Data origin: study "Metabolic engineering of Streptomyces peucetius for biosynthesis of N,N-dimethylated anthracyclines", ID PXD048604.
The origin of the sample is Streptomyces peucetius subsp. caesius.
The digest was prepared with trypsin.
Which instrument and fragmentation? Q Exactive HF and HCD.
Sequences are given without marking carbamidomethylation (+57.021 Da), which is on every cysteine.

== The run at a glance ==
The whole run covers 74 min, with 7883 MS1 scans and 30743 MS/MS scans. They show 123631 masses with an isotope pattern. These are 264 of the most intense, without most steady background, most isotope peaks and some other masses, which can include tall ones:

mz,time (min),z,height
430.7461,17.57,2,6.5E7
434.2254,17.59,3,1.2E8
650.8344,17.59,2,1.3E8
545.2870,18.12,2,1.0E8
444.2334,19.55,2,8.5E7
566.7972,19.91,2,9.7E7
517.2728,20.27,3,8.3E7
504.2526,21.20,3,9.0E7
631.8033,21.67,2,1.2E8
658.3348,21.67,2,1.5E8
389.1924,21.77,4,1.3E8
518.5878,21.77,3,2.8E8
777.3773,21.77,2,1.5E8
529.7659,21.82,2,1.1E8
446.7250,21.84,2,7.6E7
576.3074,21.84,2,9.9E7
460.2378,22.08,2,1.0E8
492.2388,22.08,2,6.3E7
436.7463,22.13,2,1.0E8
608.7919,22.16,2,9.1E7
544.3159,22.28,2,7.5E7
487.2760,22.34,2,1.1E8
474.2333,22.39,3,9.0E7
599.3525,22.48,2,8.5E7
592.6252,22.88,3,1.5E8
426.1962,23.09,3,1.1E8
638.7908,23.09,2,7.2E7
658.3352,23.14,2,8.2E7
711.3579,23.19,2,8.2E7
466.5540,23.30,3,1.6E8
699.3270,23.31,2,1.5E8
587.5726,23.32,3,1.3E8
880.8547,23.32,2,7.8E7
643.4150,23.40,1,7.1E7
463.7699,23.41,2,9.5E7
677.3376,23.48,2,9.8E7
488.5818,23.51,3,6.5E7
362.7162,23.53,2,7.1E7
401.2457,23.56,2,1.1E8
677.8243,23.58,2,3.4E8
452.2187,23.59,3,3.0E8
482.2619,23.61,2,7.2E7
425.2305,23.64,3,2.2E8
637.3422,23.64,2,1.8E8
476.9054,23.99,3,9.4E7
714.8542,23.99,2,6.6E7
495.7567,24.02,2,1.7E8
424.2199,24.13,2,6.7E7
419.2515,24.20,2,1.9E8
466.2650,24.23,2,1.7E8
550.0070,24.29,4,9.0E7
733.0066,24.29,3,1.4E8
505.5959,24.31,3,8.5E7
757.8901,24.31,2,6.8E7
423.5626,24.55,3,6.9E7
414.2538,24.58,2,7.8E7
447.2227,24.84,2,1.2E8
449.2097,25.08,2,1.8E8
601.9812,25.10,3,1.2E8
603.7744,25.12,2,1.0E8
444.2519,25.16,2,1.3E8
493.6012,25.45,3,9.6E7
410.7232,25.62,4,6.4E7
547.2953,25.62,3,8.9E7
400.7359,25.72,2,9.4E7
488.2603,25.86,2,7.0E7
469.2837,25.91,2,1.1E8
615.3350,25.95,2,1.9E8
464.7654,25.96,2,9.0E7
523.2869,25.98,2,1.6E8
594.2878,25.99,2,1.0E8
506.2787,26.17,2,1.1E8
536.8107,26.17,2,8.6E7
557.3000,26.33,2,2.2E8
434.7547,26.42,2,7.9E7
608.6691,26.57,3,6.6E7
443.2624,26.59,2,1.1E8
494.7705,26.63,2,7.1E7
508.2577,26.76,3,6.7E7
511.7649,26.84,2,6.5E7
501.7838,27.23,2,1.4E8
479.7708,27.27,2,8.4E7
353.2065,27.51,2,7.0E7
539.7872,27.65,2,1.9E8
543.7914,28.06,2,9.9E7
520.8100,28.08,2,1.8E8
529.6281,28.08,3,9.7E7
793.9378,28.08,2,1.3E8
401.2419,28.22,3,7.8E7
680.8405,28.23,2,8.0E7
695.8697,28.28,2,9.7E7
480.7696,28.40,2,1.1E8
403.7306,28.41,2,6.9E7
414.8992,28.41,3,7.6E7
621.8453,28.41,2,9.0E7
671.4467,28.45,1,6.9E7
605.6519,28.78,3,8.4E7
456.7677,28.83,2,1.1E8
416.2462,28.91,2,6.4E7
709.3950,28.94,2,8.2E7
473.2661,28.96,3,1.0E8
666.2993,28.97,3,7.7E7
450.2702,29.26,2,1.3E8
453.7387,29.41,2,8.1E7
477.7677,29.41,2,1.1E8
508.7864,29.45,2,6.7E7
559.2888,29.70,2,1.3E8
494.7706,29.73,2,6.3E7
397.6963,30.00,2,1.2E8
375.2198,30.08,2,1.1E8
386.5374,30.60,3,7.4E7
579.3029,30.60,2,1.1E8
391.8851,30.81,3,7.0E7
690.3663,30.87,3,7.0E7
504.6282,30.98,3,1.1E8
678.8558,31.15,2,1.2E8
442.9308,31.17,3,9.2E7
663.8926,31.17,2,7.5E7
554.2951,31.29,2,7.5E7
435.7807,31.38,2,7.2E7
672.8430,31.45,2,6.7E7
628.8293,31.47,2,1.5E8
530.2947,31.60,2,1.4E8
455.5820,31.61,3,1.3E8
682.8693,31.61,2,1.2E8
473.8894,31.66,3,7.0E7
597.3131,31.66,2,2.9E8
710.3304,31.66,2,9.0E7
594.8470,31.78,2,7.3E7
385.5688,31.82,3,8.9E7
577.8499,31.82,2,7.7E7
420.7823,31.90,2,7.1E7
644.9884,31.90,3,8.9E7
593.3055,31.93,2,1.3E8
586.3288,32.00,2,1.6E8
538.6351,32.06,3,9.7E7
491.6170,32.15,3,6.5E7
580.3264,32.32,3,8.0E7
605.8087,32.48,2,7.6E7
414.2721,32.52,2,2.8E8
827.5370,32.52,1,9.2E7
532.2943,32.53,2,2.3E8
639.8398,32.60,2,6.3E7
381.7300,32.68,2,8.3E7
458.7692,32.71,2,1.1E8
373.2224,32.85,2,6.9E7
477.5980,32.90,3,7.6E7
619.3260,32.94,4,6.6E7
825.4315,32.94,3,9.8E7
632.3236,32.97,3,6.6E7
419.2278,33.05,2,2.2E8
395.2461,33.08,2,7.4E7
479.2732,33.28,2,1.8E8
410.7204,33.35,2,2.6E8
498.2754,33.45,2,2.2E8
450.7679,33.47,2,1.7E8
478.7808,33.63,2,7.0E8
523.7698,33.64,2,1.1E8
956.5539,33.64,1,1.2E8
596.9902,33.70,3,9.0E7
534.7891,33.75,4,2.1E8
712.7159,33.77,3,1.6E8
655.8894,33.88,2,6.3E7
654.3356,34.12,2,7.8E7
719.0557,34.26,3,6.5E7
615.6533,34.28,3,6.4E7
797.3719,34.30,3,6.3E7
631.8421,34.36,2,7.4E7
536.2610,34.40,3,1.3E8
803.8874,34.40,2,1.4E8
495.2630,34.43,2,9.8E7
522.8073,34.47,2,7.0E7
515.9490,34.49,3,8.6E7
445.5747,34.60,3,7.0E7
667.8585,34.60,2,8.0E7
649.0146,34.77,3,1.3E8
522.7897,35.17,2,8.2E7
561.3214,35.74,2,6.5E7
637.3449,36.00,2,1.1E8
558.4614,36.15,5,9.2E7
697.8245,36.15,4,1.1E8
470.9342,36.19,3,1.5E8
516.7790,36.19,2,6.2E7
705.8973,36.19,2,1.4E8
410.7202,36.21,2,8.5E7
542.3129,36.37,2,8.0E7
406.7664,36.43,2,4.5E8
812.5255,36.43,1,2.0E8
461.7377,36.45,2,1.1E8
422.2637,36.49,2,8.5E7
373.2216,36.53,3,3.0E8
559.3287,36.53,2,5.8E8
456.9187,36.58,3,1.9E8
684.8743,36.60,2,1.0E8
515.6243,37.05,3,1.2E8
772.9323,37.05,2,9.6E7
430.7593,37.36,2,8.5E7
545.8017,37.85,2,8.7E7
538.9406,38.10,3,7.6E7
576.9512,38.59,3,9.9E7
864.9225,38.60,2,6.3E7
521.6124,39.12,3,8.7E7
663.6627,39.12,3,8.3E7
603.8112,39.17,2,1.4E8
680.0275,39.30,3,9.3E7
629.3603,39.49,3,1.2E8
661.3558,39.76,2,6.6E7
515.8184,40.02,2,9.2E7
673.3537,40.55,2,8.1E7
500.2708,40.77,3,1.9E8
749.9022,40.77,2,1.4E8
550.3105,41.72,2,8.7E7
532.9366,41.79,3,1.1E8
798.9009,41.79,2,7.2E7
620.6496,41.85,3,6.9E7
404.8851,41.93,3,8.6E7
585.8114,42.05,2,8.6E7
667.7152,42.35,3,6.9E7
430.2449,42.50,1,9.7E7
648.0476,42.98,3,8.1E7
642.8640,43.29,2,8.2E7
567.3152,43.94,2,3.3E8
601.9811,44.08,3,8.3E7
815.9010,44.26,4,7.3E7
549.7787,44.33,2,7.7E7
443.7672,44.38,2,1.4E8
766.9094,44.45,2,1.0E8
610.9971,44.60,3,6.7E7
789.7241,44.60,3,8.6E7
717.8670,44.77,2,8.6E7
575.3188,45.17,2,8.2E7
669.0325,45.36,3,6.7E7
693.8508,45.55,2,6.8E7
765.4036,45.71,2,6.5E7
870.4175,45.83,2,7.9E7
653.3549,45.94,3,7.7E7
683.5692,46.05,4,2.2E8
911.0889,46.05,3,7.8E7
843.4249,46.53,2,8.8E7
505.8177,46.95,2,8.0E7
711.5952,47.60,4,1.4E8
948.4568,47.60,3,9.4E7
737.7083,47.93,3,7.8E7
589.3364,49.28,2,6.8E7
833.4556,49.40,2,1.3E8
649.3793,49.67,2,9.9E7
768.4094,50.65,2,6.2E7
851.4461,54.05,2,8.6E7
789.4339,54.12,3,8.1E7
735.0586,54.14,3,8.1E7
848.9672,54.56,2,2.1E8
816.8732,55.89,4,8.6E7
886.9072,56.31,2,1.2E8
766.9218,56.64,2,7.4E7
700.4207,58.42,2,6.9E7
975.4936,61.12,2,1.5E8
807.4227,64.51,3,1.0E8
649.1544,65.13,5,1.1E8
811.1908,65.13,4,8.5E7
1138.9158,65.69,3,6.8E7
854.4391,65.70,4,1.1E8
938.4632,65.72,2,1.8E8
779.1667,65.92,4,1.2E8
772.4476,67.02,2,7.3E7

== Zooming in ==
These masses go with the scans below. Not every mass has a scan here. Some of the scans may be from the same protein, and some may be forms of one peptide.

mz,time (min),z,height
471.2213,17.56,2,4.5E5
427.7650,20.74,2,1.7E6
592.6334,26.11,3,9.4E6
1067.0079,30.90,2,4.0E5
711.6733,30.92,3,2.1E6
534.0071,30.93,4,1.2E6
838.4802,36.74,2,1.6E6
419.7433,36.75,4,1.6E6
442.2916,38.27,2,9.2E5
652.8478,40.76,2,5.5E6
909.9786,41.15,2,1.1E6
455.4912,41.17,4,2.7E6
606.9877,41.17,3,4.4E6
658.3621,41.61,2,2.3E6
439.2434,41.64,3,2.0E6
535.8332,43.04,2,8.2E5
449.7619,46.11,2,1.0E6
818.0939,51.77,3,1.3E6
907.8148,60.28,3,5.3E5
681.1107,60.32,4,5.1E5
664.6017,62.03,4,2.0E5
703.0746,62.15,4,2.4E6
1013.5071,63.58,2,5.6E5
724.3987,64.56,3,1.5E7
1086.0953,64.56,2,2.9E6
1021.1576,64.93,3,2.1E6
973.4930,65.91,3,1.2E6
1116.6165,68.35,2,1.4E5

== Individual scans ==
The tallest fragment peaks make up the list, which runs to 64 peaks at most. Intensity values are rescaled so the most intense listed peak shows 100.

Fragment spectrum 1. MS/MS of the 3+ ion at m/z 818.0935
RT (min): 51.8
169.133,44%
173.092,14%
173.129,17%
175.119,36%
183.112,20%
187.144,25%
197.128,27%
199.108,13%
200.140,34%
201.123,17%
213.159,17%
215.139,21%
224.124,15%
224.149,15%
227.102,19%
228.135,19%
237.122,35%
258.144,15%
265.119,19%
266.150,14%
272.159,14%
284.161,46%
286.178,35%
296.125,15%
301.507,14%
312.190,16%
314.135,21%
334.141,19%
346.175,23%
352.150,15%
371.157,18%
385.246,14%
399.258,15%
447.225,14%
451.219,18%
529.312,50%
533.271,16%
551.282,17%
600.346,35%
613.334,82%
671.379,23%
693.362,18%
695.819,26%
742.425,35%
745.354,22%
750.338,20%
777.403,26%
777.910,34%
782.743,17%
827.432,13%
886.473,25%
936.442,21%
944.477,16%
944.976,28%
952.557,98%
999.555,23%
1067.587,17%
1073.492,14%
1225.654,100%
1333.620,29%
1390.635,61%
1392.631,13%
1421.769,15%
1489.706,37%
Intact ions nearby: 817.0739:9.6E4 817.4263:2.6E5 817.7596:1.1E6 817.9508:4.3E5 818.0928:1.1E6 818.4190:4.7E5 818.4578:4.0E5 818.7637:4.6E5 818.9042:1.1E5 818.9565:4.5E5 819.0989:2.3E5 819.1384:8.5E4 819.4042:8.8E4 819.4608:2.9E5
What each peak is: no ion series assigned
Leading candidate: no reliable match

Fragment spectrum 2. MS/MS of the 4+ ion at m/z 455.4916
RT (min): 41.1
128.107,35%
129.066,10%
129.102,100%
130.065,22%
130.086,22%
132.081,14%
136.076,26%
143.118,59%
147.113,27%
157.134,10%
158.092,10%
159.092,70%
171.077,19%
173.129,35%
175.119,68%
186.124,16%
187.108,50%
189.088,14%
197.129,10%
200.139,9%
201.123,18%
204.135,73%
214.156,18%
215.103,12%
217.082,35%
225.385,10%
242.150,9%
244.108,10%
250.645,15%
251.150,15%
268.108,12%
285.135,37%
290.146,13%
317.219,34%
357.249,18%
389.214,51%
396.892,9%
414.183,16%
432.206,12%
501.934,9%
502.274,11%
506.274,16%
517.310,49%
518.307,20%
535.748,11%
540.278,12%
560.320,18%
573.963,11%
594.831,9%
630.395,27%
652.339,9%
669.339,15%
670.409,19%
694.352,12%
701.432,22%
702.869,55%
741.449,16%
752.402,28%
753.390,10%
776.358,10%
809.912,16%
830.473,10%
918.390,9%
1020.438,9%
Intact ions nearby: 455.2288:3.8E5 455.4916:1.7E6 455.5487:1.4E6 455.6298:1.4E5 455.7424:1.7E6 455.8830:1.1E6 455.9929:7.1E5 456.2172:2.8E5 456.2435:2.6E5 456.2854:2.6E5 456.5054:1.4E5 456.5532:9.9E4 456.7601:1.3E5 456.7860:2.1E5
What each peak is:
m/z 175.119: y1
m/z 702.869: y12++
m/z 389.214: y3
m/z 517.310: y4
m/z 173.129: a2
m/z 752.402: y13++
m/z 630.395: y5
m/z 701.432: y6
m/z 201.123: b2
m/z 809.912: y14++
m/z 250.645: y4-NH3++
m/z 290.146: y2
m/z 540.278: y14+++
m/z 694.352: y12-NH3++
m/z 573.963: y15+++
m/z 830.473: y7
m/z 158.092: y1-NH3
m/z 594.831: y10++
m/z 501.934: y13+++
m/z 652.339: y11++
m/z 396.892: y10+++
Leading candidate: VTDVTDRAMEALKVDR
Confidence in the match: 99%

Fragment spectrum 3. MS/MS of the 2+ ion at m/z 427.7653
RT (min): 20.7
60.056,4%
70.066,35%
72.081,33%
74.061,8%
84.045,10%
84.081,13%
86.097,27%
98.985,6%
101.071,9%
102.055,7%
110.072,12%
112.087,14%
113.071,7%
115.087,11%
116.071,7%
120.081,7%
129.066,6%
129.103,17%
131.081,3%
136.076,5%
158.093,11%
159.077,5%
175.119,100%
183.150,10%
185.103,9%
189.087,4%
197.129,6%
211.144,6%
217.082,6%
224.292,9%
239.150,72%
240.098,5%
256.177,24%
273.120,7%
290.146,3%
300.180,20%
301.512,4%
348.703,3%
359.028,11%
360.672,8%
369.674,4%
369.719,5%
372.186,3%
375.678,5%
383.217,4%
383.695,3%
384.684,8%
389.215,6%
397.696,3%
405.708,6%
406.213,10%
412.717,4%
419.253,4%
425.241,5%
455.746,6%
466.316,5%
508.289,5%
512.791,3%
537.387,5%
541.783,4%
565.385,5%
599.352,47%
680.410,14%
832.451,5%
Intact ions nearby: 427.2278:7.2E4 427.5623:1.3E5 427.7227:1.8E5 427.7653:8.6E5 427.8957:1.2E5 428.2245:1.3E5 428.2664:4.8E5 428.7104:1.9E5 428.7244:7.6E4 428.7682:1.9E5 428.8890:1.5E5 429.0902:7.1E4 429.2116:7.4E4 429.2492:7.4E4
What each peak is:
m/z 175.119: y1
m/z 239.150: b2-NH3
m/z 599.352: y5
m/z 70.066: imm(P)
m/z 72.081: imm(V)
m/z 86.097: imm(L/I)
m/z 256.177: b2
m/z 300.180: y5++
m/z 112.087: imm(R-NH3)
m/z 680.410: b6
m/z 158.093: y1-NH3
m/z 183.150: int PI-CO
m/z 273.120: y2-NH3
m/z 211.144: int PI
m/z 389.215: y3
m/z 369.719: y6-NH3++
m/z 425.241: int PIVD
m/z 466.316: b4
m/z 565.385: b5
m/z 537.387: a5
m/z 419.253: precursor-NH3++
m/z 290.146: y2
m/z 372.186: y3-NH3
Leading candidate: VRPIVDR
Confidence in the match: 85%
Next best: something unlisted (15%)

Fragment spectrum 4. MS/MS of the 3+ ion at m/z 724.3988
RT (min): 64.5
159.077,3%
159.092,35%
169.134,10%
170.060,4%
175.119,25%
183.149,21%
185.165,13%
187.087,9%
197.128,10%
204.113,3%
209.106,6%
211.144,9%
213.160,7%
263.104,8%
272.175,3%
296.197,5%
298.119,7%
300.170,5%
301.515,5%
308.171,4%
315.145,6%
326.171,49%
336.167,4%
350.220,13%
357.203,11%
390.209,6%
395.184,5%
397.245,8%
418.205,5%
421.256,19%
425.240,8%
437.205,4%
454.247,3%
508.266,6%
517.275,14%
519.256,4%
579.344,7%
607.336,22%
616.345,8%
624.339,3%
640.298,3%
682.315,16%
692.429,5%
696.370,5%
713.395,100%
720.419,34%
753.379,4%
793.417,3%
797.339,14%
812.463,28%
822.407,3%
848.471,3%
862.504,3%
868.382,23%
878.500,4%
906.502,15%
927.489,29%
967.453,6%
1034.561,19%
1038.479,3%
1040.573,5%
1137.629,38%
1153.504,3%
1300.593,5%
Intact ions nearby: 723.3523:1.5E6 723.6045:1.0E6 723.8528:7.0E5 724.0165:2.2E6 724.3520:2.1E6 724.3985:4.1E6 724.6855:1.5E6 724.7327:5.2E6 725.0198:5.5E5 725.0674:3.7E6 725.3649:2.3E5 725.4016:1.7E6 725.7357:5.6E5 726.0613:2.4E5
What each peak is:
m/z 713.395: y6
m/z 326.171: int PLD
m/z 1137.629: y10
m/z 159.092: imm(W)
m/z 720.419: b6
m/z 927.489: y8
m/z 812.463: y7
m/z 175.119: y1
m/z 607.336: b5
m/z 183.149: int PL-CO
m/z 421.256: b4
m/z 1034.561: b8
m/z 906.502: b7
m/z 517.275: y4
m/z 350.220: b3
m/z 185.165: a2
m/z 357.203: y6++
m/z 197.128: int VP
m/z 169.134: int VP-CO
m/z 211.144: int PL
m/z 616.345: y5
m/z 425.240: int PLDV
m/z 213.160: b2
m/z 579.344: a5
m/z 508.266: int HAWL
m/z 315.145: int WQ
m/z 209.106: int HA
m/z 1040.573: y9
m/z 696.370: y6-NH3
m/z 395.184: int HAW
m/z 692.429: a6
m/z 418.205: y3
m/z 300.170: int WL
m/z 296.197: int VPV
m/z 308.171: int VHA
m/z 878.500: a7
m/z 624.339: y11-H2O++
m/z 272.175: int WL-CO
Leading candidate: IVHAWLWQPLDVPVVQDR
Confidence in the match: 99%

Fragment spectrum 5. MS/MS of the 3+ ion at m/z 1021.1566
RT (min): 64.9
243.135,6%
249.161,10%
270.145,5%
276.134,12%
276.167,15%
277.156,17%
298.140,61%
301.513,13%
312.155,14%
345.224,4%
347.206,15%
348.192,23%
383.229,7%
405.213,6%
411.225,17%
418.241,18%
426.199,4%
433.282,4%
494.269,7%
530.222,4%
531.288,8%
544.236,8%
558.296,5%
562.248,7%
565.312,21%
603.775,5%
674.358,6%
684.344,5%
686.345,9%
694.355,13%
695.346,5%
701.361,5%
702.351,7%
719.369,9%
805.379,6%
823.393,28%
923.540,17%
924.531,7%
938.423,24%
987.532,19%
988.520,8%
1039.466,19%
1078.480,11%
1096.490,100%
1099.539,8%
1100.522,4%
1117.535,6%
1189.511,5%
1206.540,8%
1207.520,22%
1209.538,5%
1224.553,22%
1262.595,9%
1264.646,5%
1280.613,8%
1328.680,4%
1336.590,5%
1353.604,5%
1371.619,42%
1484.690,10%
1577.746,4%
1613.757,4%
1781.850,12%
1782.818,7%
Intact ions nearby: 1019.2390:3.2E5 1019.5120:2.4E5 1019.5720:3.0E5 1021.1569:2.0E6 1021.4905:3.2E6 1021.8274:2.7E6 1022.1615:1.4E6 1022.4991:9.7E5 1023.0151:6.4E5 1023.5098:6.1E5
What each peak is:
m/z 1096.490: y10
m/z 298.140: int PAE
m/z 1371.619: y12
m/z 823.393: y7
m/z 938.423: y8
m/z 348.192: b3
m/z 1207.520: y11-NH3
m/z 1224.553: y11
m/z 565.312: y5
m/z 1039.466: y9
m/z 418.241: y4
m/z 411.225: int PAEI
m/z 277.156: b2
m/z 276.167: y2
m/z 347.206: y3
m/z 312.155: int PVD
m/z 694.355: y6
m/z 276.134: int FQ
m/z 1781.850: y16
m/z 1078.480: y10-H2O
m/z 1484.690: y13
m/z 249.161: a2
m/z 719.369: b7
m/z 1262.595: b12-H2O
m/z 1280.613: b12
m/z 1206.540: y11-H2O
m/z 1099.539: b11-H2O
m/z 702.351: b7-NH3
m/z 562.248: int PVDSY
m/z 243.135: int EI
m/z 1117.535: b11
m/z 405.213: int YALG
m/z 805.379: y7-H2O
m/z 603.775: y11-H2O++
m/z 1353.604: y12-H2O
m/z 701.361: b7-H2O
m/z 558.296: int PAEIF
m/z 1100.522: b11-NH3
m/z 1577.746: b15
m/z 426.199: int NPVD
m/z 1613.757: y14
Leading candidate: IYALGSNPVDSYPAEIFQGTDEEFAATR
Confidence in the match: 99%

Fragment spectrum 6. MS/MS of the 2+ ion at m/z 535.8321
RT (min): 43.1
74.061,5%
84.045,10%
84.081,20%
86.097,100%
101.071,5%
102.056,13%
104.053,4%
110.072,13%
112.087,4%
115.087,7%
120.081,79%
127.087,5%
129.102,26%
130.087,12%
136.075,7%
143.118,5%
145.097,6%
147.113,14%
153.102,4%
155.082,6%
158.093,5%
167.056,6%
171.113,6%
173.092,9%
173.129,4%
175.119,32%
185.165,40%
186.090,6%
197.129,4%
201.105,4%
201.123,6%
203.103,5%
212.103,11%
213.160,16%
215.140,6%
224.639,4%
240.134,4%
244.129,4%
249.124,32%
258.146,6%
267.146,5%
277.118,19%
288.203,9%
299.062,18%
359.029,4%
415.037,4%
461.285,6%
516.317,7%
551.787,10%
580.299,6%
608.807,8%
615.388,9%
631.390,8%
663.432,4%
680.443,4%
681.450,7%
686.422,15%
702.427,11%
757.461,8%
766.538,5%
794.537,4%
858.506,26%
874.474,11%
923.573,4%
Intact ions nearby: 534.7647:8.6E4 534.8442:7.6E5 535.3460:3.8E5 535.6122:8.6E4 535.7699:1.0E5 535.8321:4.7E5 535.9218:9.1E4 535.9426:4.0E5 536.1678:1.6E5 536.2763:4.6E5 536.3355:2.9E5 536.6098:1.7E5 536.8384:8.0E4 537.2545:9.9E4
What each peak is:
m/z 86.097: imm(L/I)
m/z 185.165: a2
m/z 175.119: y1
m/z 858.506: y8
m/z 213.160: b2
m/z 686.422: y6
m/z 102.056: imm(E)
m/z 84.045: imm(E-H2O)
m/z 288.203: y2
m/z 615.388: y5
m/z 757.461: y7
m/z 516.317: y4
m/z 74.061: imm(T)
m/z 158.093: y1-NH3
m/z 244.129: int TAA
m/z 112.087: imm(R-NH3)
Leading candidate: IVTAAVVELR
Confidence in the match: 99%
Protein: 3'-5' exonuclease (OGH68_29535, A0ABY6IE86)
Looks chimeric with: FEIGGPMGDAGLTGRK (3+, m/z 535.94): y1 147.113, b2 277.118, y4 461.285, y6 631.390, y7 702.427, y9 874.474

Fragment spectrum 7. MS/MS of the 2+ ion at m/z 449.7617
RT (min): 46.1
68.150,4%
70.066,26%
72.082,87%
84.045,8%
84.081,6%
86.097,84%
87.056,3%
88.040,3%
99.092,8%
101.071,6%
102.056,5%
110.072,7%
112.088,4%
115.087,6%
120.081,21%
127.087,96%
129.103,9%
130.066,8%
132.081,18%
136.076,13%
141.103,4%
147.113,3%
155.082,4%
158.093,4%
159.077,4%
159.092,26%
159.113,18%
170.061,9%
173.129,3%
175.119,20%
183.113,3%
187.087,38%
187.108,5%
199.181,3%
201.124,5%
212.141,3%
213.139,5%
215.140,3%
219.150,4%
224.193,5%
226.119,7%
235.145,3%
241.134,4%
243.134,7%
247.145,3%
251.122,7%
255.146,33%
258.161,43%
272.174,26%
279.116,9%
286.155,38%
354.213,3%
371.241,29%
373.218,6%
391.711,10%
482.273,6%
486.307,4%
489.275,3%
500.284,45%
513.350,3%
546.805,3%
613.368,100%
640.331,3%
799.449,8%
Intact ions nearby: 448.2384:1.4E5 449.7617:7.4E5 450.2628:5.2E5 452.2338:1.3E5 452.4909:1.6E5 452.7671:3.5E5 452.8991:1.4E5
What each peak is:
m/z 613.368: y5
m/z 72.082: imm(V)
m/z 86.097: imm(L/I)
m/z 500.284: y4
m/z 258.161: a2
m/z 286.155: b2
m/z 255.146: y2-NH3
m/z 371.241: y3
m/z 272.174: y2
m/z 70.066: imm(P)
m/z 159.092: imm(W)
m/z 175.119: y1
m/z 391.711: y6-NH3++
m/z 799.449: y6
m/z 84.045: imm(E-H2O)
m/z 243.134: int LE
m/z 482.273: y4-H2O
m/z 102.056: imm(E)
m/z 158.093: y1-NH3
m/z 112.088: imm(R-NH3)
m/z 354.213: y3-NH3
m/z 215.140: int LE-CO
Leading candidate: VWLEVPR
Confidence in the match: 99%

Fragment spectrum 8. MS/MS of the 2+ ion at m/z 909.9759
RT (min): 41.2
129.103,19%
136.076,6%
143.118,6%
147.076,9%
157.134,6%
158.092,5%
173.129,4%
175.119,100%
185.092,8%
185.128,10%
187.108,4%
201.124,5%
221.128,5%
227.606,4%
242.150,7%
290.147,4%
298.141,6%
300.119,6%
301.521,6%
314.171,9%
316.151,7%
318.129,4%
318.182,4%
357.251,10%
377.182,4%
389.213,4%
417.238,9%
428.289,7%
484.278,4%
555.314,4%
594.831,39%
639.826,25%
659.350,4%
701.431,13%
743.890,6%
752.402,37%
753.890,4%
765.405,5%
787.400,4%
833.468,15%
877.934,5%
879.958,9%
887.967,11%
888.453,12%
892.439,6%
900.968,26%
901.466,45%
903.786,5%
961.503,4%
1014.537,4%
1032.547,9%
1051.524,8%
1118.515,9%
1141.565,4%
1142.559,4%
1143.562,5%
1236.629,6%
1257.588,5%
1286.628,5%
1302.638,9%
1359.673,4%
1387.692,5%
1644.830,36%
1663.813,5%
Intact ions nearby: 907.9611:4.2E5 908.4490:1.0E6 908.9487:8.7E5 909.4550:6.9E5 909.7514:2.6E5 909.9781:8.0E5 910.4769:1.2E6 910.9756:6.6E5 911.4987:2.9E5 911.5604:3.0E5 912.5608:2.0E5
Same neutral mass as scan 2, at another charge and at about the same time. Shared peaks include that scan's b2, y1, y2, y3, y6, y10++ and y13++.
What each peak is:
m/z 175.119: y1
m/z 901.466: precursor-NH3++
m/z 594.831: y10++
m/z 752.402: y13++
m/z 1644.830: b15
m/z 900.968: precursor-H2O++
m/z 701.431: y6
m/z 185.128: int AL
m/z 1302.638: b12
m/z 1118.515: b10
m/z 1032.547: y9
m/z 314.171: int EAL
m/z 316.151: b3
m/z 743.890: y13-NH3++
m/z 298.141: b3-H2O
m/z 157.134: int AL-CO
m/z 201.124: b2
m/z 1387.692: y12-NH3
m/z 158.092: y1-NH3
m/z 765.405: b14++
m/z 787.400: b7
m/z 290.147: y2
m/z 1014.537: y9-H2O
m/z 173.129: a2
m/z 389.213: y3
Leading candidate: VTDVTDRAMEALKVDR
Confidence in the match: 99%

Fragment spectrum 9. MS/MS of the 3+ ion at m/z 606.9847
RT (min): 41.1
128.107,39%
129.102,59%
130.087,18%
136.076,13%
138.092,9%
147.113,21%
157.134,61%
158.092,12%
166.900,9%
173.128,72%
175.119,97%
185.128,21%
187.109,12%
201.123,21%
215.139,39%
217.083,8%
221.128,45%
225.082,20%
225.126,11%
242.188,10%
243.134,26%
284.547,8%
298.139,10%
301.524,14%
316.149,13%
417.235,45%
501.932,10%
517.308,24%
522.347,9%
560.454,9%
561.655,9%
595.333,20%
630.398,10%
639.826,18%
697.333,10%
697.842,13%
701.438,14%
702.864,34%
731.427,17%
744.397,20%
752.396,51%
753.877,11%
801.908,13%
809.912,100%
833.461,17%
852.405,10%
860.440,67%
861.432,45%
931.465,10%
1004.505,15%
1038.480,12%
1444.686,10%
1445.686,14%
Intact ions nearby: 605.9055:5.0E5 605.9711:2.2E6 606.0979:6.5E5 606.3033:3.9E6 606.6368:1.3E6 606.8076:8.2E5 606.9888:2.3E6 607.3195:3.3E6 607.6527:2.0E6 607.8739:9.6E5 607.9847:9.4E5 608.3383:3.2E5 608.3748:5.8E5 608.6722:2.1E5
Same neutral mass as scan 8, at another charge and at about the same time. Recurring here: that scan's b2, b3, y1, y6 and y13++.
What each peak is:
m/z 809.912: y14++
m/z 175.119: y1
m/z 173.128: a2
m/z 860.440: y15++
m/z 157.134: int AL-CO
m/z 752.396: y13++
m/z 702.864: y12++
m/z 517.308: y4
m/z 185.128: int AL
m/z 201.123: b2
m/z 701.438: y6
m/z 316.149: b3
m/z 158.092: y1-NH3
m/z 630.398: y5
m/z 298.139: b3-H2O
m/z 242.188: int LK
m/z 217.083: int TD
Leading candidate: VTDVTDRAMEALKVDR
Confidence in the match: 99%

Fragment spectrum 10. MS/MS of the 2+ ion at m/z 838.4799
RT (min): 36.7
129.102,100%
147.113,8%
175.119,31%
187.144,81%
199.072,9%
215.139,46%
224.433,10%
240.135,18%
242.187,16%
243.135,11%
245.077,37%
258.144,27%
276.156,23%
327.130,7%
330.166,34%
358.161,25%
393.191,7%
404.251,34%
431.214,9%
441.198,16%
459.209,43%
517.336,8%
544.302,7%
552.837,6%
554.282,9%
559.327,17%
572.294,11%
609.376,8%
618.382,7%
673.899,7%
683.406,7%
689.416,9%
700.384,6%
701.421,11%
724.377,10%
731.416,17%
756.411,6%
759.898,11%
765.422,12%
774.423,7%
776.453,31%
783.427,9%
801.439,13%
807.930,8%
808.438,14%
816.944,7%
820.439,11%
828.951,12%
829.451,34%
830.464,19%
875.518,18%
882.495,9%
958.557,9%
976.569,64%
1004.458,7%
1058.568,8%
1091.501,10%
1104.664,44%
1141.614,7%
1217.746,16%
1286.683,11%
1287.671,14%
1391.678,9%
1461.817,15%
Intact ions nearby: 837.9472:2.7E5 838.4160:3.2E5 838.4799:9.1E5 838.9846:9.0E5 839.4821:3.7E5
What each peak is:
m/z 129.102: y1-H2O
m/z 187.144: a2
m/z 976.569: y9
m/z 215.139: b2
m/z 1104.664: y10
m/z 459.209: b4
m/z 245.077: int DE
m/z 330.166: b3
m/z 404.251: y3
m/z 776.453: y7
m/z 258.144: y2-H2O
m/z 358.161: int IDE
m/z 276.156: y2
m/z 875.518: y8
m/z 731.416: y13++
m/z 441.198: b4-H2O
m/z 1217.746: y11
m/z 242.187: int LK
m/z 1461.817: y13
m/z 801.439: b7
m/z 765.422: b14++
m/z 243.135: int EL
m/z 572.294: b5
m/z 431.214: a4
m/z 783.427: b7-H2O
m/z 689.416: y6
m/z 554.282: b5-H2O
m/z 882.495: b8-H2O
m/z 958.557: y9-H2O
m/z 1058.568: b10
m/z 147.113: y1
m/z 517.336: y4
m/z 609.376: y11++
m/z 618.382: y5
m/z 673.899: y12++
m/z 1141.614: b11-H2O
m/z 700.384: b6
m/z 552.837: y10++
m/z 756.411: b14-H2O++
Leading candidate: TIDELKTVSATIKEK
Confidence in the match: 99%

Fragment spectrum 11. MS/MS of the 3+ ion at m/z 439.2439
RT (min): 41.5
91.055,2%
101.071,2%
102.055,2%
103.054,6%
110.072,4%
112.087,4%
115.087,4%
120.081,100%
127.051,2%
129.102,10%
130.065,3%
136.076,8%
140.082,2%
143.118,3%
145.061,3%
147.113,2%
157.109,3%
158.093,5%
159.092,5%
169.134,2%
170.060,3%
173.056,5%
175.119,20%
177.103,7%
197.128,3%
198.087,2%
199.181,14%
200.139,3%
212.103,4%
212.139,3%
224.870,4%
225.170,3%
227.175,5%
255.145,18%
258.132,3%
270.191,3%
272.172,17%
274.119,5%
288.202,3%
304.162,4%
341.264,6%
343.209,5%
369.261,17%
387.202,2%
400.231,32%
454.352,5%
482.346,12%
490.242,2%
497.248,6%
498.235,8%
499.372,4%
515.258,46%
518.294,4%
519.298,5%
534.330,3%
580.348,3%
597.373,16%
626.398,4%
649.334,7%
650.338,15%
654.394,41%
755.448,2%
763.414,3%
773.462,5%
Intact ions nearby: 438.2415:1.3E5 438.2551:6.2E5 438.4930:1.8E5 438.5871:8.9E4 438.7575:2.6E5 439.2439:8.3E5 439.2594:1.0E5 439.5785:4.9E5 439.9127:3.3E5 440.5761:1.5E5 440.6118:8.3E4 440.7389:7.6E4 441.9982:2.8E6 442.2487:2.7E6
What each peak is:
m/z 120.081: imm(F)
m/z 515.258: y5
m/z 654.394: b6
m/z 400.231: y4
m/z 175.119: y1
m/z 255.145: y2-NH3
m/z 272.172: y2
m/z 369.261: b3
m/z 597.373: b5
m/z 482.346: b4
m/z 498.235: y5-NH3
m/z 341.264: a3
m/z 343.209: y3
m/z 173.056: int DG
m/z 454.352: a4
m/z 158.093: y1-NH3
m/z 112.087: imm(R-NH3)
m/z 626.398: a6
m/z 258.132: y5++
m/z 145.061: int DG-CO
m/z 580.348: b5-NH3
m/z 270.191: b2
m/z 157.109: y1-H2O
Leading candidate: RLVLDGFN(+0.98)GAPR
Confidence in the match: 99%

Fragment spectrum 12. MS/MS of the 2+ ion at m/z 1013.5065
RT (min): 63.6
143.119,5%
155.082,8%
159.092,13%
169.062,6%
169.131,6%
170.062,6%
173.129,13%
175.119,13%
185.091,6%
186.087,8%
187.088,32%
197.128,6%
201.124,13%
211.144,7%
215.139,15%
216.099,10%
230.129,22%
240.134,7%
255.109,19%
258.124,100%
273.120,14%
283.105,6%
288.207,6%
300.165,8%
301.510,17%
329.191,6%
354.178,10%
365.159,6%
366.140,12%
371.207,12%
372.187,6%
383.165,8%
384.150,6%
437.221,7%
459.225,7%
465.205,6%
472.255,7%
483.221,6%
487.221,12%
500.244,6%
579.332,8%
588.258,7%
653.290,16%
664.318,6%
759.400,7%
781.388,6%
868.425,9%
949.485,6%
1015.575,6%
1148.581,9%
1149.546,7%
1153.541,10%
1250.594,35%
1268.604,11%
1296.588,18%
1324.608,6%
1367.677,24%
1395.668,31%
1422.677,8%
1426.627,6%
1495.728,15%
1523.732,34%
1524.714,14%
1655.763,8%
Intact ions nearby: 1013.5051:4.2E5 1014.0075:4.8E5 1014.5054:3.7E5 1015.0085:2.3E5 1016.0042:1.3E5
What each peak is: no ion series assigned
Leading candidate: no peptide assigned

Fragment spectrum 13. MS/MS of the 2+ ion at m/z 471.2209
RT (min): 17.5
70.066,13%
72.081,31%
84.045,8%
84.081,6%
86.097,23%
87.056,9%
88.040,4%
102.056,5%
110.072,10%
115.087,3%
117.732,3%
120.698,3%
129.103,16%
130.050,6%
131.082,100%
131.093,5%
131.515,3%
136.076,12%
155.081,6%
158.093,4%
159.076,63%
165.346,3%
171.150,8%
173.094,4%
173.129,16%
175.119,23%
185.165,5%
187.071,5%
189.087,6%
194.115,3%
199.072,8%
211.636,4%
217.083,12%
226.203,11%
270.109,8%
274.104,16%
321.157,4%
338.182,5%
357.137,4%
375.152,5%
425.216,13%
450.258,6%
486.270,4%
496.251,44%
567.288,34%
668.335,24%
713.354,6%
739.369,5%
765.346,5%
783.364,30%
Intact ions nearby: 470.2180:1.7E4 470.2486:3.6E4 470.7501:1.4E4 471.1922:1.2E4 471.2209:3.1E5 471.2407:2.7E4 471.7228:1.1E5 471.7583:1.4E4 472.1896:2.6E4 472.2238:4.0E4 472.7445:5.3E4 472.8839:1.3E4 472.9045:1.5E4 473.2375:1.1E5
What each peak is:
m/z 131.082: a2
m/z 159.076: b2
m/z 496.251: y4
m/z 567.288: y5
m/z 783.364: y7
m/z 668.335: y6
m/z 175.119: y1
m/z 274.104: b3
m/z 425.216: y3
m/z 217.083: int DT
m/z 136.076: imm(Y)
m/z 199.072: int DT-H2O
m/z 189.087: int DT-CO
m/z 155.081: int TA-H2O
m/z 375.152: b4
m/z 765.346: y7-H2O
m/z 187.071: int AD
m/z 338.182: y2
m/z 357.137: b4-H2O
m/z 88.040: imm(D)
m/z 321.157: y2-NH3
m/z 158.093: y1-NH3
m/z 173.094: int TA
Leading candidate: SADTAASYR
Confidence in the match: 99%

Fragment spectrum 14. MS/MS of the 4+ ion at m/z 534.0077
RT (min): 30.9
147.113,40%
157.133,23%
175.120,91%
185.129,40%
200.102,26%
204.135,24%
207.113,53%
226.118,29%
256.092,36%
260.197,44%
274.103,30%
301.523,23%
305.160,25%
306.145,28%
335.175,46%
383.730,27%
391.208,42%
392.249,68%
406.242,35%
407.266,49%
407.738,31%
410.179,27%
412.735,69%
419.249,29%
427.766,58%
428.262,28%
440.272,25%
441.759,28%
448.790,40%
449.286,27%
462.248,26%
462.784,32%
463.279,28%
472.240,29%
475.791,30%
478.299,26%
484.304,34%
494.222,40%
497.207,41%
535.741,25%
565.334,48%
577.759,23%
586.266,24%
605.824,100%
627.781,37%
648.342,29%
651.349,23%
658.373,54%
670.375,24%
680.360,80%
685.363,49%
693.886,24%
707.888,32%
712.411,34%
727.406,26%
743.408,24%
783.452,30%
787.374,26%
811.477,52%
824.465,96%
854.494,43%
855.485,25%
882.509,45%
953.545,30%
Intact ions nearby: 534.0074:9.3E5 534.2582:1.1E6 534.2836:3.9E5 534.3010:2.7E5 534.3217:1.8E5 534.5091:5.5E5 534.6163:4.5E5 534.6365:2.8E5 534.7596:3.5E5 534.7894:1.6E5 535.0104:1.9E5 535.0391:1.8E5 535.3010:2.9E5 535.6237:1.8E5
What each peak is:
m/z 680.360: y6
m/z 407.266: y3
m/z 565.334: y5
m/z 260.197: y2
m/z 497.207: b5
m/z 147.113: y1
m/z 494.222: b10++
m/z 256.092: b3-NH3
m/z 274.103: int DSA
m/z 226.118: int PAG
m/z 306.145: int SAF
m/z 410.179: b4
m/z 478.299: y4
m/z 535.741: b11-H2O++
m/z 204.135: y3++
m/z 586.266: b12-H2O++
Leading candidate: SANHSPAGHQTTTYDSAFLK
Confidence in the match: 90%

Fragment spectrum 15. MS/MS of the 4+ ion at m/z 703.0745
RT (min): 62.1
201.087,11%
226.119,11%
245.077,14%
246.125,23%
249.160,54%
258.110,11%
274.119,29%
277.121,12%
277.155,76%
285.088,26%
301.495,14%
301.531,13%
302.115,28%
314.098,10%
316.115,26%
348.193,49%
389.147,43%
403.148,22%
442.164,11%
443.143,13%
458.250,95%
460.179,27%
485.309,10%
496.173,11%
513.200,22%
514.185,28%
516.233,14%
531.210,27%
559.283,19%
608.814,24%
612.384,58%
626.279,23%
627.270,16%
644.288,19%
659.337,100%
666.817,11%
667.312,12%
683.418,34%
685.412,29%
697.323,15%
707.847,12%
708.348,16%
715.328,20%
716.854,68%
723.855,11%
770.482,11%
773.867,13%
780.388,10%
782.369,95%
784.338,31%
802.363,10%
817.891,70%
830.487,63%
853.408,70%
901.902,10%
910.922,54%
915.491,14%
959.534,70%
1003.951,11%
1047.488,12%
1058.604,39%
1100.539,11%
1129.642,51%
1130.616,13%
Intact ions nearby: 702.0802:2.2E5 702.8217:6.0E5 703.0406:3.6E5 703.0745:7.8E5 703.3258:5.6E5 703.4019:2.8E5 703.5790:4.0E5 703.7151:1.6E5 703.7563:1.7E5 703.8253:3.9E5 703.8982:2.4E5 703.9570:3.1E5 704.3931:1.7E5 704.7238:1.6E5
What each peak is:
m/z 659.337: y12++
m/z 782.369: y14++
m/z 458.250: y8++
m/z 853.408: y16++
m/z 817.891: y15++
m/z 716.854: y13++
m/z 910.922: y17++
m/z 389.147: int SWD
m/z 784.338: b8-H2O
m/z 274.119: int SW
m/z 302.115: int WD
m/z 514.185: b5-NH3
m/z 531.210: b5
m/z 316.115: int DEA
m/z 608.814: y11++
m/z 246.125: int SW-CO
m/z 626.279: b6-H2O
m/z 513.200: b5-H2O
m/z 403.148: int SDEA
m/z 715.328: b7
m/z 559.283: y10++
m/z 644.288: b6
m/z 708.348: y13-NH3++
m/z 627.270: b6-NH3
m/z 697.323: b7-H2O
m/z 245.077: int DE
m/z 915.491: y8
m/z 443.143: b4-NH3
m/z 773.867: y14-NH3++
m/z 707.847: y13-H2O++
m/z 1047.488: y19++
m/z 1100.539: y10-NH3
m/z 1003.951: y18++
m/z 442.164: b4-H2O
m/z 258.110: int DAA
m/z 201.087: int EA
m/z 314.098: b3-NH3
m/z 802.363: b8
m/z 901.902: y17-H2O++
Leading candidate: QSDEALASWDAAMDTVSDAAHAAYRR picked at isotope +1
Confidence in the match: 99%

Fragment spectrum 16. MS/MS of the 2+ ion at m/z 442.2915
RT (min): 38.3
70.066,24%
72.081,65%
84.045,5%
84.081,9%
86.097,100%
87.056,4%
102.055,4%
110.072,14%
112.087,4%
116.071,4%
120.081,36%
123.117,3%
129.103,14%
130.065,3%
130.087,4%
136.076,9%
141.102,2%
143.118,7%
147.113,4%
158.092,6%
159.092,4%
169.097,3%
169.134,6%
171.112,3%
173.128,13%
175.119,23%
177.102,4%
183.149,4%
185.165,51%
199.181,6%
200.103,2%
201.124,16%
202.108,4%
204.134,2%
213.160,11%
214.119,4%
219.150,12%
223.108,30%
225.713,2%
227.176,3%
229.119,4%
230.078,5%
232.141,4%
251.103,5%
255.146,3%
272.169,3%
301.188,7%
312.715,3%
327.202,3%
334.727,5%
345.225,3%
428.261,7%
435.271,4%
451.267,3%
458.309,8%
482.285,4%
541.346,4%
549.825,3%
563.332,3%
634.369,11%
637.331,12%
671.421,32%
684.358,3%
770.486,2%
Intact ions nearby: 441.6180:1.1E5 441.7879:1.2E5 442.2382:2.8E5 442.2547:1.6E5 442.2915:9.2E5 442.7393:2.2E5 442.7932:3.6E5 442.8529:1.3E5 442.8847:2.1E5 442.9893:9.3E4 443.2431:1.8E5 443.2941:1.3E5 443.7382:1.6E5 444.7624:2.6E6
What each peak is:
m/z 86.097: imm(L/I)
m/z 72.081: imm(V)
m/z 185.165: a2
m/z 671.421: y7
m/z 175.119: y1
m/z 213.160: b2
m/z 458.309: y4
m/z 143.118: int AV-CO
m/z 158.092: y1-NH3
m/z 112.087: imm(R-NH3)
m/z 214.119: int VGG
m/z 345.225: y3
m/z 327.202: b4
m/z 171.112: int AV
m/z 770.486: y8
Leading candidate: LVGGVIAVR
Confidence in the match: 99%

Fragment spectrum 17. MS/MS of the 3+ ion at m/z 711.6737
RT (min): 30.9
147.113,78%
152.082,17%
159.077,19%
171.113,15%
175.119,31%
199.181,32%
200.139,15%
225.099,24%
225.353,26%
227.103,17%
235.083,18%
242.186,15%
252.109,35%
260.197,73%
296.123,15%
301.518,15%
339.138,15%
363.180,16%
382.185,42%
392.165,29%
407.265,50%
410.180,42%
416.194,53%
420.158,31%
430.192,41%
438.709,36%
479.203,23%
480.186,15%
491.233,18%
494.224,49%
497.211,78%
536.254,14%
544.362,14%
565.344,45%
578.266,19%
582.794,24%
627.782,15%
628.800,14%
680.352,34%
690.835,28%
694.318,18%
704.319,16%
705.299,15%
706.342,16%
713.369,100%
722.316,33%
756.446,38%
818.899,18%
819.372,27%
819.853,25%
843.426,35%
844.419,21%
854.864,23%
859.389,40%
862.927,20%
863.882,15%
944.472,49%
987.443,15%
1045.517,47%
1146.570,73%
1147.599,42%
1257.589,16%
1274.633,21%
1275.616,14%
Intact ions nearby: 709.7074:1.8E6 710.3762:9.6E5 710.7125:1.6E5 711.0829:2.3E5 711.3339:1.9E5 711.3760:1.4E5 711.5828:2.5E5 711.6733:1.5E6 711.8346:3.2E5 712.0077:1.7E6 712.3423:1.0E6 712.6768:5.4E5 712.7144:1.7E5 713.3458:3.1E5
The same neutral mass as scan 14, in a different charge state and at about the same time. Shared peaks include scan 14's b4, b5, b10++, y1, y2, y3, y5 and y6.
What each peak is:
m/z 497.211: b5
m/z 147.113: y1
m/z 1146.570: y10
m/z 260.197: y2
m/z 407.265: y3
m/z 944.472: y8
m/z 494.224: b10++
m/z 1045.517: y9
m/z 565.344: y5
m/z 382.185: a4
m/z 410.180: b4
m/z 430.192: b9++
m/z 859.389: b9
m/z 252.109: int NH
m/z 843.426: y7
m/z 680.352: y6
m/z 722.316: b8
m/z 392.165: b4-H2O
m/z 819.853: b16-NH3++
m/z 225.099: int HS
m/z 479.203: b5-H2O
m/z 854.864: b17-H2O++
m/z 1274.633: y11
m/z 159.077: b2
m/z 818.899: y15++
m/z 706.342: y12++
m/z 704.319: b8-H2O
m/z 1257.589: y11-NH3
m/z 363.180: int PAGH
m/z 863.882: b17++
m/z 242.186: y2-H2O
m/z 705.299: b8-NH3
m/z 480.186: b5-NH3
m/z 987.443: b10
Leading candidate: SANHSPAGHQTTTYDSAFLK
Confidence in the match: 99%

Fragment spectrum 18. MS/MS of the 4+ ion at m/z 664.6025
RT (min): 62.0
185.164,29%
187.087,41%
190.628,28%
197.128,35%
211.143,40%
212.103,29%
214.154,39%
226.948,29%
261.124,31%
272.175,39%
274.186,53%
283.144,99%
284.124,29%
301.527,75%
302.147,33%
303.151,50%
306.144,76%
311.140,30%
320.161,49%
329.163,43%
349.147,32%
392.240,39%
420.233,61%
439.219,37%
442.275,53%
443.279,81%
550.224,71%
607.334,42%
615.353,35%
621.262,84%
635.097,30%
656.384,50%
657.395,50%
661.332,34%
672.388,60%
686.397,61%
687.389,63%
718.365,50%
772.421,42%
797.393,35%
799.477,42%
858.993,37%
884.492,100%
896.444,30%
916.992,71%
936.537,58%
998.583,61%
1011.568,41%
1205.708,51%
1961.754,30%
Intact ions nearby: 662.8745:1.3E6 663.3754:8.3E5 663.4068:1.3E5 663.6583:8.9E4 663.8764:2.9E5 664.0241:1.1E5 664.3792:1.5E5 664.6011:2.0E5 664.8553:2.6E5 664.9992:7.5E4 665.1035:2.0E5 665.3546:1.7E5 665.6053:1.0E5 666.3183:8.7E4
What each peak is:
m/z 306.144: b3
m/z 686.397: y7
m/z 936.537: y9
m/z 274.186: y2
m/z 1205.708: y12
m/z 799.477: y8
m/z 858.993: y17++
m/z 615.353: y6
Leading candidate: SAFYQGAVDGFGLHGLVHIAQAAAVR
Confidence in the match: 80%
Next best: SAFYQGAVDGFGLHGLVHLAQAAAVR (10%)
Protein: HXXEE domain-containing protein (OGH68_26710, A0ABY6ICG3)

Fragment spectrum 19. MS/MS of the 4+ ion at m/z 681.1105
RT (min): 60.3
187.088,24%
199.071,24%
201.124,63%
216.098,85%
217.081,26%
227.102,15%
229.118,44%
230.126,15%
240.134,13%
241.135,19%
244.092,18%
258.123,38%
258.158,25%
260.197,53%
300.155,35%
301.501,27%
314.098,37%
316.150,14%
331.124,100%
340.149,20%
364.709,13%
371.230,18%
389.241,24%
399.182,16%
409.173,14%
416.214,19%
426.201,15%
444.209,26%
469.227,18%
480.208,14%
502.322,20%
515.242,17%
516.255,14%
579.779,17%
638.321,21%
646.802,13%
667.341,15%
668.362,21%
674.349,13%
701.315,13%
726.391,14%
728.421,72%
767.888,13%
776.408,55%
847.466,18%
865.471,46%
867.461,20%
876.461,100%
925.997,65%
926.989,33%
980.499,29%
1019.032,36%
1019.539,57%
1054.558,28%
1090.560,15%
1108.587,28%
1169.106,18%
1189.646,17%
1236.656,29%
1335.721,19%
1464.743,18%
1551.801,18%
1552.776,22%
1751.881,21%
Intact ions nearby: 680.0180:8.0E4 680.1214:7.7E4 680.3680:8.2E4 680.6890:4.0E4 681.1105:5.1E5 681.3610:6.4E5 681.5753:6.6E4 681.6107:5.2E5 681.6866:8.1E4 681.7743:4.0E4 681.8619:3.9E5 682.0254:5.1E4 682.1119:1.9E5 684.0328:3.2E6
What each peak is:
m/z 331.124: int SQD
m/z 876.461: y15++
m/z 216.098: int SQ
m/z 728.421: y6
m/z 925.997: y16++
m/z 201.124: int IS
m/z 1019.539: y17++ isotope
m/z 776.408: y13++
m/z 260.197: y2
m/z 865.471: y7
m/z 229.118: int DL
m/z 258.123: int AW
m/z 1019.032: y17++
m/z 300.155: int DLA
m/z 980.499: y8
m/z 1236.656: y10
m/z 1054.558: y18++
m/z 1108.587: y9
m/z 217.081: int SE
m/z 444.209: int ISQD
m/z 389.241: y3
m/z 199.071: int SE-H2O
m/z 668.362: y11++
m/z 867.461: y15-H2O++
m/z 502.322: y4
m/z 1335.721: y11
m/z 469.227: int PEIE
m/z 244.092: int QD
m/z 1464.743: y12
m/z 847.466: y7-H2O
m/z 1551.801: y13
m/z 371.230: y3-H2O
m/z 667.341: b7-H2O
m/z 227.102: int PE
m/z 230.126: int AW-CO
m/z 316.150: int SEV
m/z 240.134: b3-H2O
m/z 767.888: y13-NH3++
m/z 364.709: y6++
Leading candidate: GISQDLAWVSLSEVQKDHPEIELK
Confidence in the match: 99%

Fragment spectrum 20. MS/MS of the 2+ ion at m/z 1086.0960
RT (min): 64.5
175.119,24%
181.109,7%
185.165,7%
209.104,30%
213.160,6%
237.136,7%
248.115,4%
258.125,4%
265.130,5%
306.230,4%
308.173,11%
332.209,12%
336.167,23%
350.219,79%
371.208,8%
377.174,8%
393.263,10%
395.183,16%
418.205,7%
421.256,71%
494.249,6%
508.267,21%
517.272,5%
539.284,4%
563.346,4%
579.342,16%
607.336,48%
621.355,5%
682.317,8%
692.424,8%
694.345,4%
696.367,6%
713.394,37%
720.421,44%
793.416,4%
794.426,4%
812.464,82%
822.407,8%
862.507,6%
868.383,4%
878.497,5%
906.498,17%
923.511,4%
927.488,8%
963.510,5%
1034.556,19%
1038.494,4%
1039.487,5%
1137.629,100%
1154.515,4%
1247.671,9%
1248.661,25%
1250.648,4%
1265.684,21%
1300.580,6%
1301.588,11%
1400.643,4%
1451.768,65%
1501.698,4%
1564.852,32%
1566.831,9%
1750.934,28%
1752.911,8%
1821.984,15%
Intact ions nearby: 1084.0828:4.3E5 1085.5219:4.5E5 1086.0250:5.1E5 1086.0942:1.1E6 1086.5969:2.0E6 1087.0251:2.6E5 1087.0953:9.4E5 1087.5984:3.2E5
Same neutral mass as scan 4, in a different charge state and at about the same time. Shared peaks include that scan's b8, y1, y3, y4, y6, y7, y8 and y10.
What each peak is:
m/z 1137.629: y10
m/z 812.464: y7
m/z 350.219: b3
m/z 421.256: b4
m/z 1451.768: y12
m/z 607.336: b5
m/z 720.421: b6
m/z 713.394: y6
m/z 1564.852: y13
m/z 209.104: int HA
m/z 1750.934: y14
m/z 1248.661: y11-NH3
m/z 175.119: y1
m/z 508.267: int HAWL
m/z 1265.684: y11
m/z 1034.556: b8
m/z 906.498: b7
m/z 395.183: int HAW
m/z 579.342: a5
m/z 1821.984: y15
m/z 332.209: b3-H2O
m/z 308.173: int VHA
m/z 393.263: a4
m/z 1247.671: y11-H2O
m/z 371.208: int AWL
m/z 692.424: a6
m/z 927.488: y8
m/z 185.165: a2
m/z 237.136: int VH
m/z 418.205: y3
m/z 181.109: int HA-CO
m/z 494.249: int VHAW
m/z 213.160: b2
m/z 696.367: y6-NH3
m/z 517.272: y4
m/z 539.284: int PVVQD
m/z 258.125: int AW
Leading candidate: IVHAWLWQPLDVPVVQDR
Confidence in the match: 99%
Looks chimeric with: IVAADAETVFDAVADYENTR (2+, m/z 1085.52): y5 682.317, y7 868.383, y9 1038.494, y11 1300.580

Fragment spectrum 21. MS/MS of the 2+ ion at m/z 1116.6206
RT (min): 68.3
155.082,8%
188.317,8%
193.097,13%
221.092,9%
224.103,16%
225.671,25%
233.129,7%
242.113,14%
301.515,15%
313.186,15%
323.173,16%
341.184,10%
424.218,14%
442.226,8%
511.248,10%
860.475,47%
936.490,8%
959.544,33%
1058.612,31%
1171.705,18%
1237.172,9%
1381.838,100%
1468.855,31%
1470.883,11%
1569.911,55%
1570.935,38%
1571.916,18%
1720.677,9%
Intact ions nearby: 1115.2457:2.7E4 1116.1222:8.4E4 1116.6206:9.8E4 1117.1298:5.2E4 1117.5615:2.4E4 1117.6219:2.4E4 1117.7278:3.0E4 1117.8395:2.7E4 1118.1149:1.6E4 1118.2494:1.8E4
What each peak is:
m/z 1381.838: y12
m/z 1569.911: y14
m/z 860.475: y7
m/z 959.544: y8
m/z 1468.855: y13
m/z 1058.612: y9
m/z 1171.705: y10
m/z 224.103: int PGS-H2O
m/z 242.113: int PGS
m/z 193.097: a2
m/z 221.092: b2
m/z 155.082: int PG
m/z 442.226: int PGSVT
Leading candidate: GYTPGSVTSPLIVVPFALWAR picked at isotope +1
Confidence in the match: 90%
Protein: HXXEE domain-containing protein (OGH68_26710, A0ABY6ICG3)

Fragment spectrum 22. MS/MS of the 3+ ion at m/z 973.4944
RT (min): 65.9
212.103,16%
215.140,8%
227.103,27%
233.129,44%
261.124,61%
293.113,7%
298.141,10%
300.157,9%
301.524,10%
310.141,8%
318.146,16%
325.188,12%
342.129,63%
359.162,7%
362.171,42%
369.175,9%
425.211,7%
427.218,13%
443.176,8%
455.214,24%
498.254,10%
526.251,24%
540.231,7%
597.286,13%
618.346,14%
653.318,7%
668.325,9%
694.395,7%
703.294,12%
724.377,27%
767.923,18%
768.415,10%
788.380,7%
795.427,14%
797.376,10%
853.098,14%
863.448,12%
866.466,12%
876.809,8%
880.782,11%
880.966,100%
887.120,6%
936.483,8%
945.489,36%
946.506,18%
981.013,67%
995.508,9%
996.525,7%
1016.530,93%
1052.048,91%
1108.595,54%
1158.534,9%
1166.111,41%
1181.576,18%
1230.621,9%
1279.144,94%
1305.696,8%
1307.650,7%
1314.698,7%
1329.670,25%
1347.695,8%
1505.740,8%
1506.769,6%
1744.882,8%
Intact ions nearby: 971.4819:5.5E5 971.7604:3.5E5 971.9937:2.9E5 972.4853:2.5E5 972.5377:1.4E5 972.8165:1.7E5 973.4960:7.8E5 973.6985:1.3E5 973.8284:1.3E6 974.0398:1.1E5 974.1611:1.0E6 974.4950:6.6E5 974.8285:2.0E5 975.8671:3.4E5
What each peak is:
m/z 880.966: y15++
m/z 1279.144: y23++
m/z 1016.530: y18++
m/z 1052.048: y19++
m/z 981.013: y17++
m/z 342.129: int PED
m/z 261.124: b2
m/z 1108.595: y20++
m/z 233.129: a2
m/z 362.171: b3
m/z 1166.111: y21++
m/z 945.489: y16++
m/z 227.103: int PE
m/z 724.377: y6
m/z 1329.670: y24++
m/z 455.214: int PEDL
m/z 526.251: int PEDLA
m/z 767.923: y13++
m/z 853.098: y23+++
m/z 618.346: y10++
m/z 597.286: int PEDLAA
m/z 863.448: y7-NH3
m/z 703.294: b6
m/z 298.141: int AEP
m/z 369.175: int AAEP
m/z 300.157: int DLA
m/z 1158.534: b11
m/z 1230.621: y22++
m/z 936.483: y16-H2O++
m/z 1347.695: y11-NH3
m/z 443.176: int TPED
m/z 540.231: int PTPED
m/z 653.318: int PTPEDL
Leading candidate: YPTPEDLAAAEPEAVEEIIRPTGFFR
Confidence in the match: 99%

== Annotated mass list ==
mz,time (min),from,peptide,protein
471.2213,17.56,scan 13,SADTAASYR,-
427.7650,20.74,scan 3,VRPIVDR,-
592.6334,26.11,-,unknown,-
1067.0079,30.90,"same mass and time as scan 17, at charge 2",SANHSPAGHQTTTYDSAFLK,-
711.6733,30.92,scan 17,SANHSPAGHQTTTYDSAFLK,-
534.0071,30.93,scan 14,SANHSPAGHQTTTYDSAFLK,-
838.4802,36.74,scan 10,TIDELKTVSATIKEK,-
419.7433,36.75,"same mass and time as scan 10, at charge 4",TIDELKTVSATIKEK,-
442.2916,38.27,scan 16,LVGGVIAVR,-
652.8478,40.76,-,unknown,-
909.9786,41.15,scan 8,VTDVTDRAMEALKVDR,-
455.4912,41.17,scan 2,VTDVTDRAMEALKVDR,-
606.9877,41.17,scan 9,VTDVTDRAMEALKVDR,-
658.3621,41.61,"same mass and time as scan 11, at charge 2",RLVLDGFN(+0.98)GAPR,-
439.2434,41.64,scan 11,RLVLDGFN(+0.98)GAPR,-
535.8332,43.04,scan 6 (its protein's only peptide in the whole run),IVTAAVVELR,3'-5' exonuclease (A0ABY6IE86) (rests on one peptide)
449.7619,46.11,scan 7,VWLEVPR,-
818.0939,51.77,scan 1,unknown,-
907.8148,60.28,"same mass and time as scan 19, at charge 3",GISQDLAWVSLSEVQKDHPEIELK,-
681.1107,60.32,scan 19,GISQDLAWVSLSEVQKDHPEIELK,-
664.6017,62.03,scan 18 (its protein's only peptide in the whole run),SAFYQGAVDGFGLHGLVHIAQAAAVR (I or L uncertain),HXXEE domain-containing protein (A0ABY6ICG3) (rests on one peptide)
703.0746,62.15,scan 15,QSDEALASWDAAMDTVSDAAHAAYRR picked at isotope +1,-
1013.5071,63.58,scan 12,unknown,-
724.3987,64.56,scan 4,IVHAWLWQPLDVPVVQDR,-
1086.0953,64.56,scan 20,IVHAWLWQPLDVPVVQDR,-
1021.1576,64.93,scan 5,IYALGSNPVDSYPAEIFQGTDEEFAATR,-
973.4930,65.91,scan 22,YPTPEDLAAAEPEAVEEIIRPTGFFR,-
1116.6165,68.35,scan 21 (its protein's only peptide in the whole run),GYTPGSVTSPLIVVPFALWAR picked at isotope +1,HXXEE domain-containing protein (A0ABY6ICG3) (rests on one peptide)

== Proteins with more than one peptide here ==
- Scans 18 and 21: 2 peptides of HXXEE domain-containing protein (OGH68_26710, A0ABY6ICG3). These scans cover residues 88-134 of its 176 residues.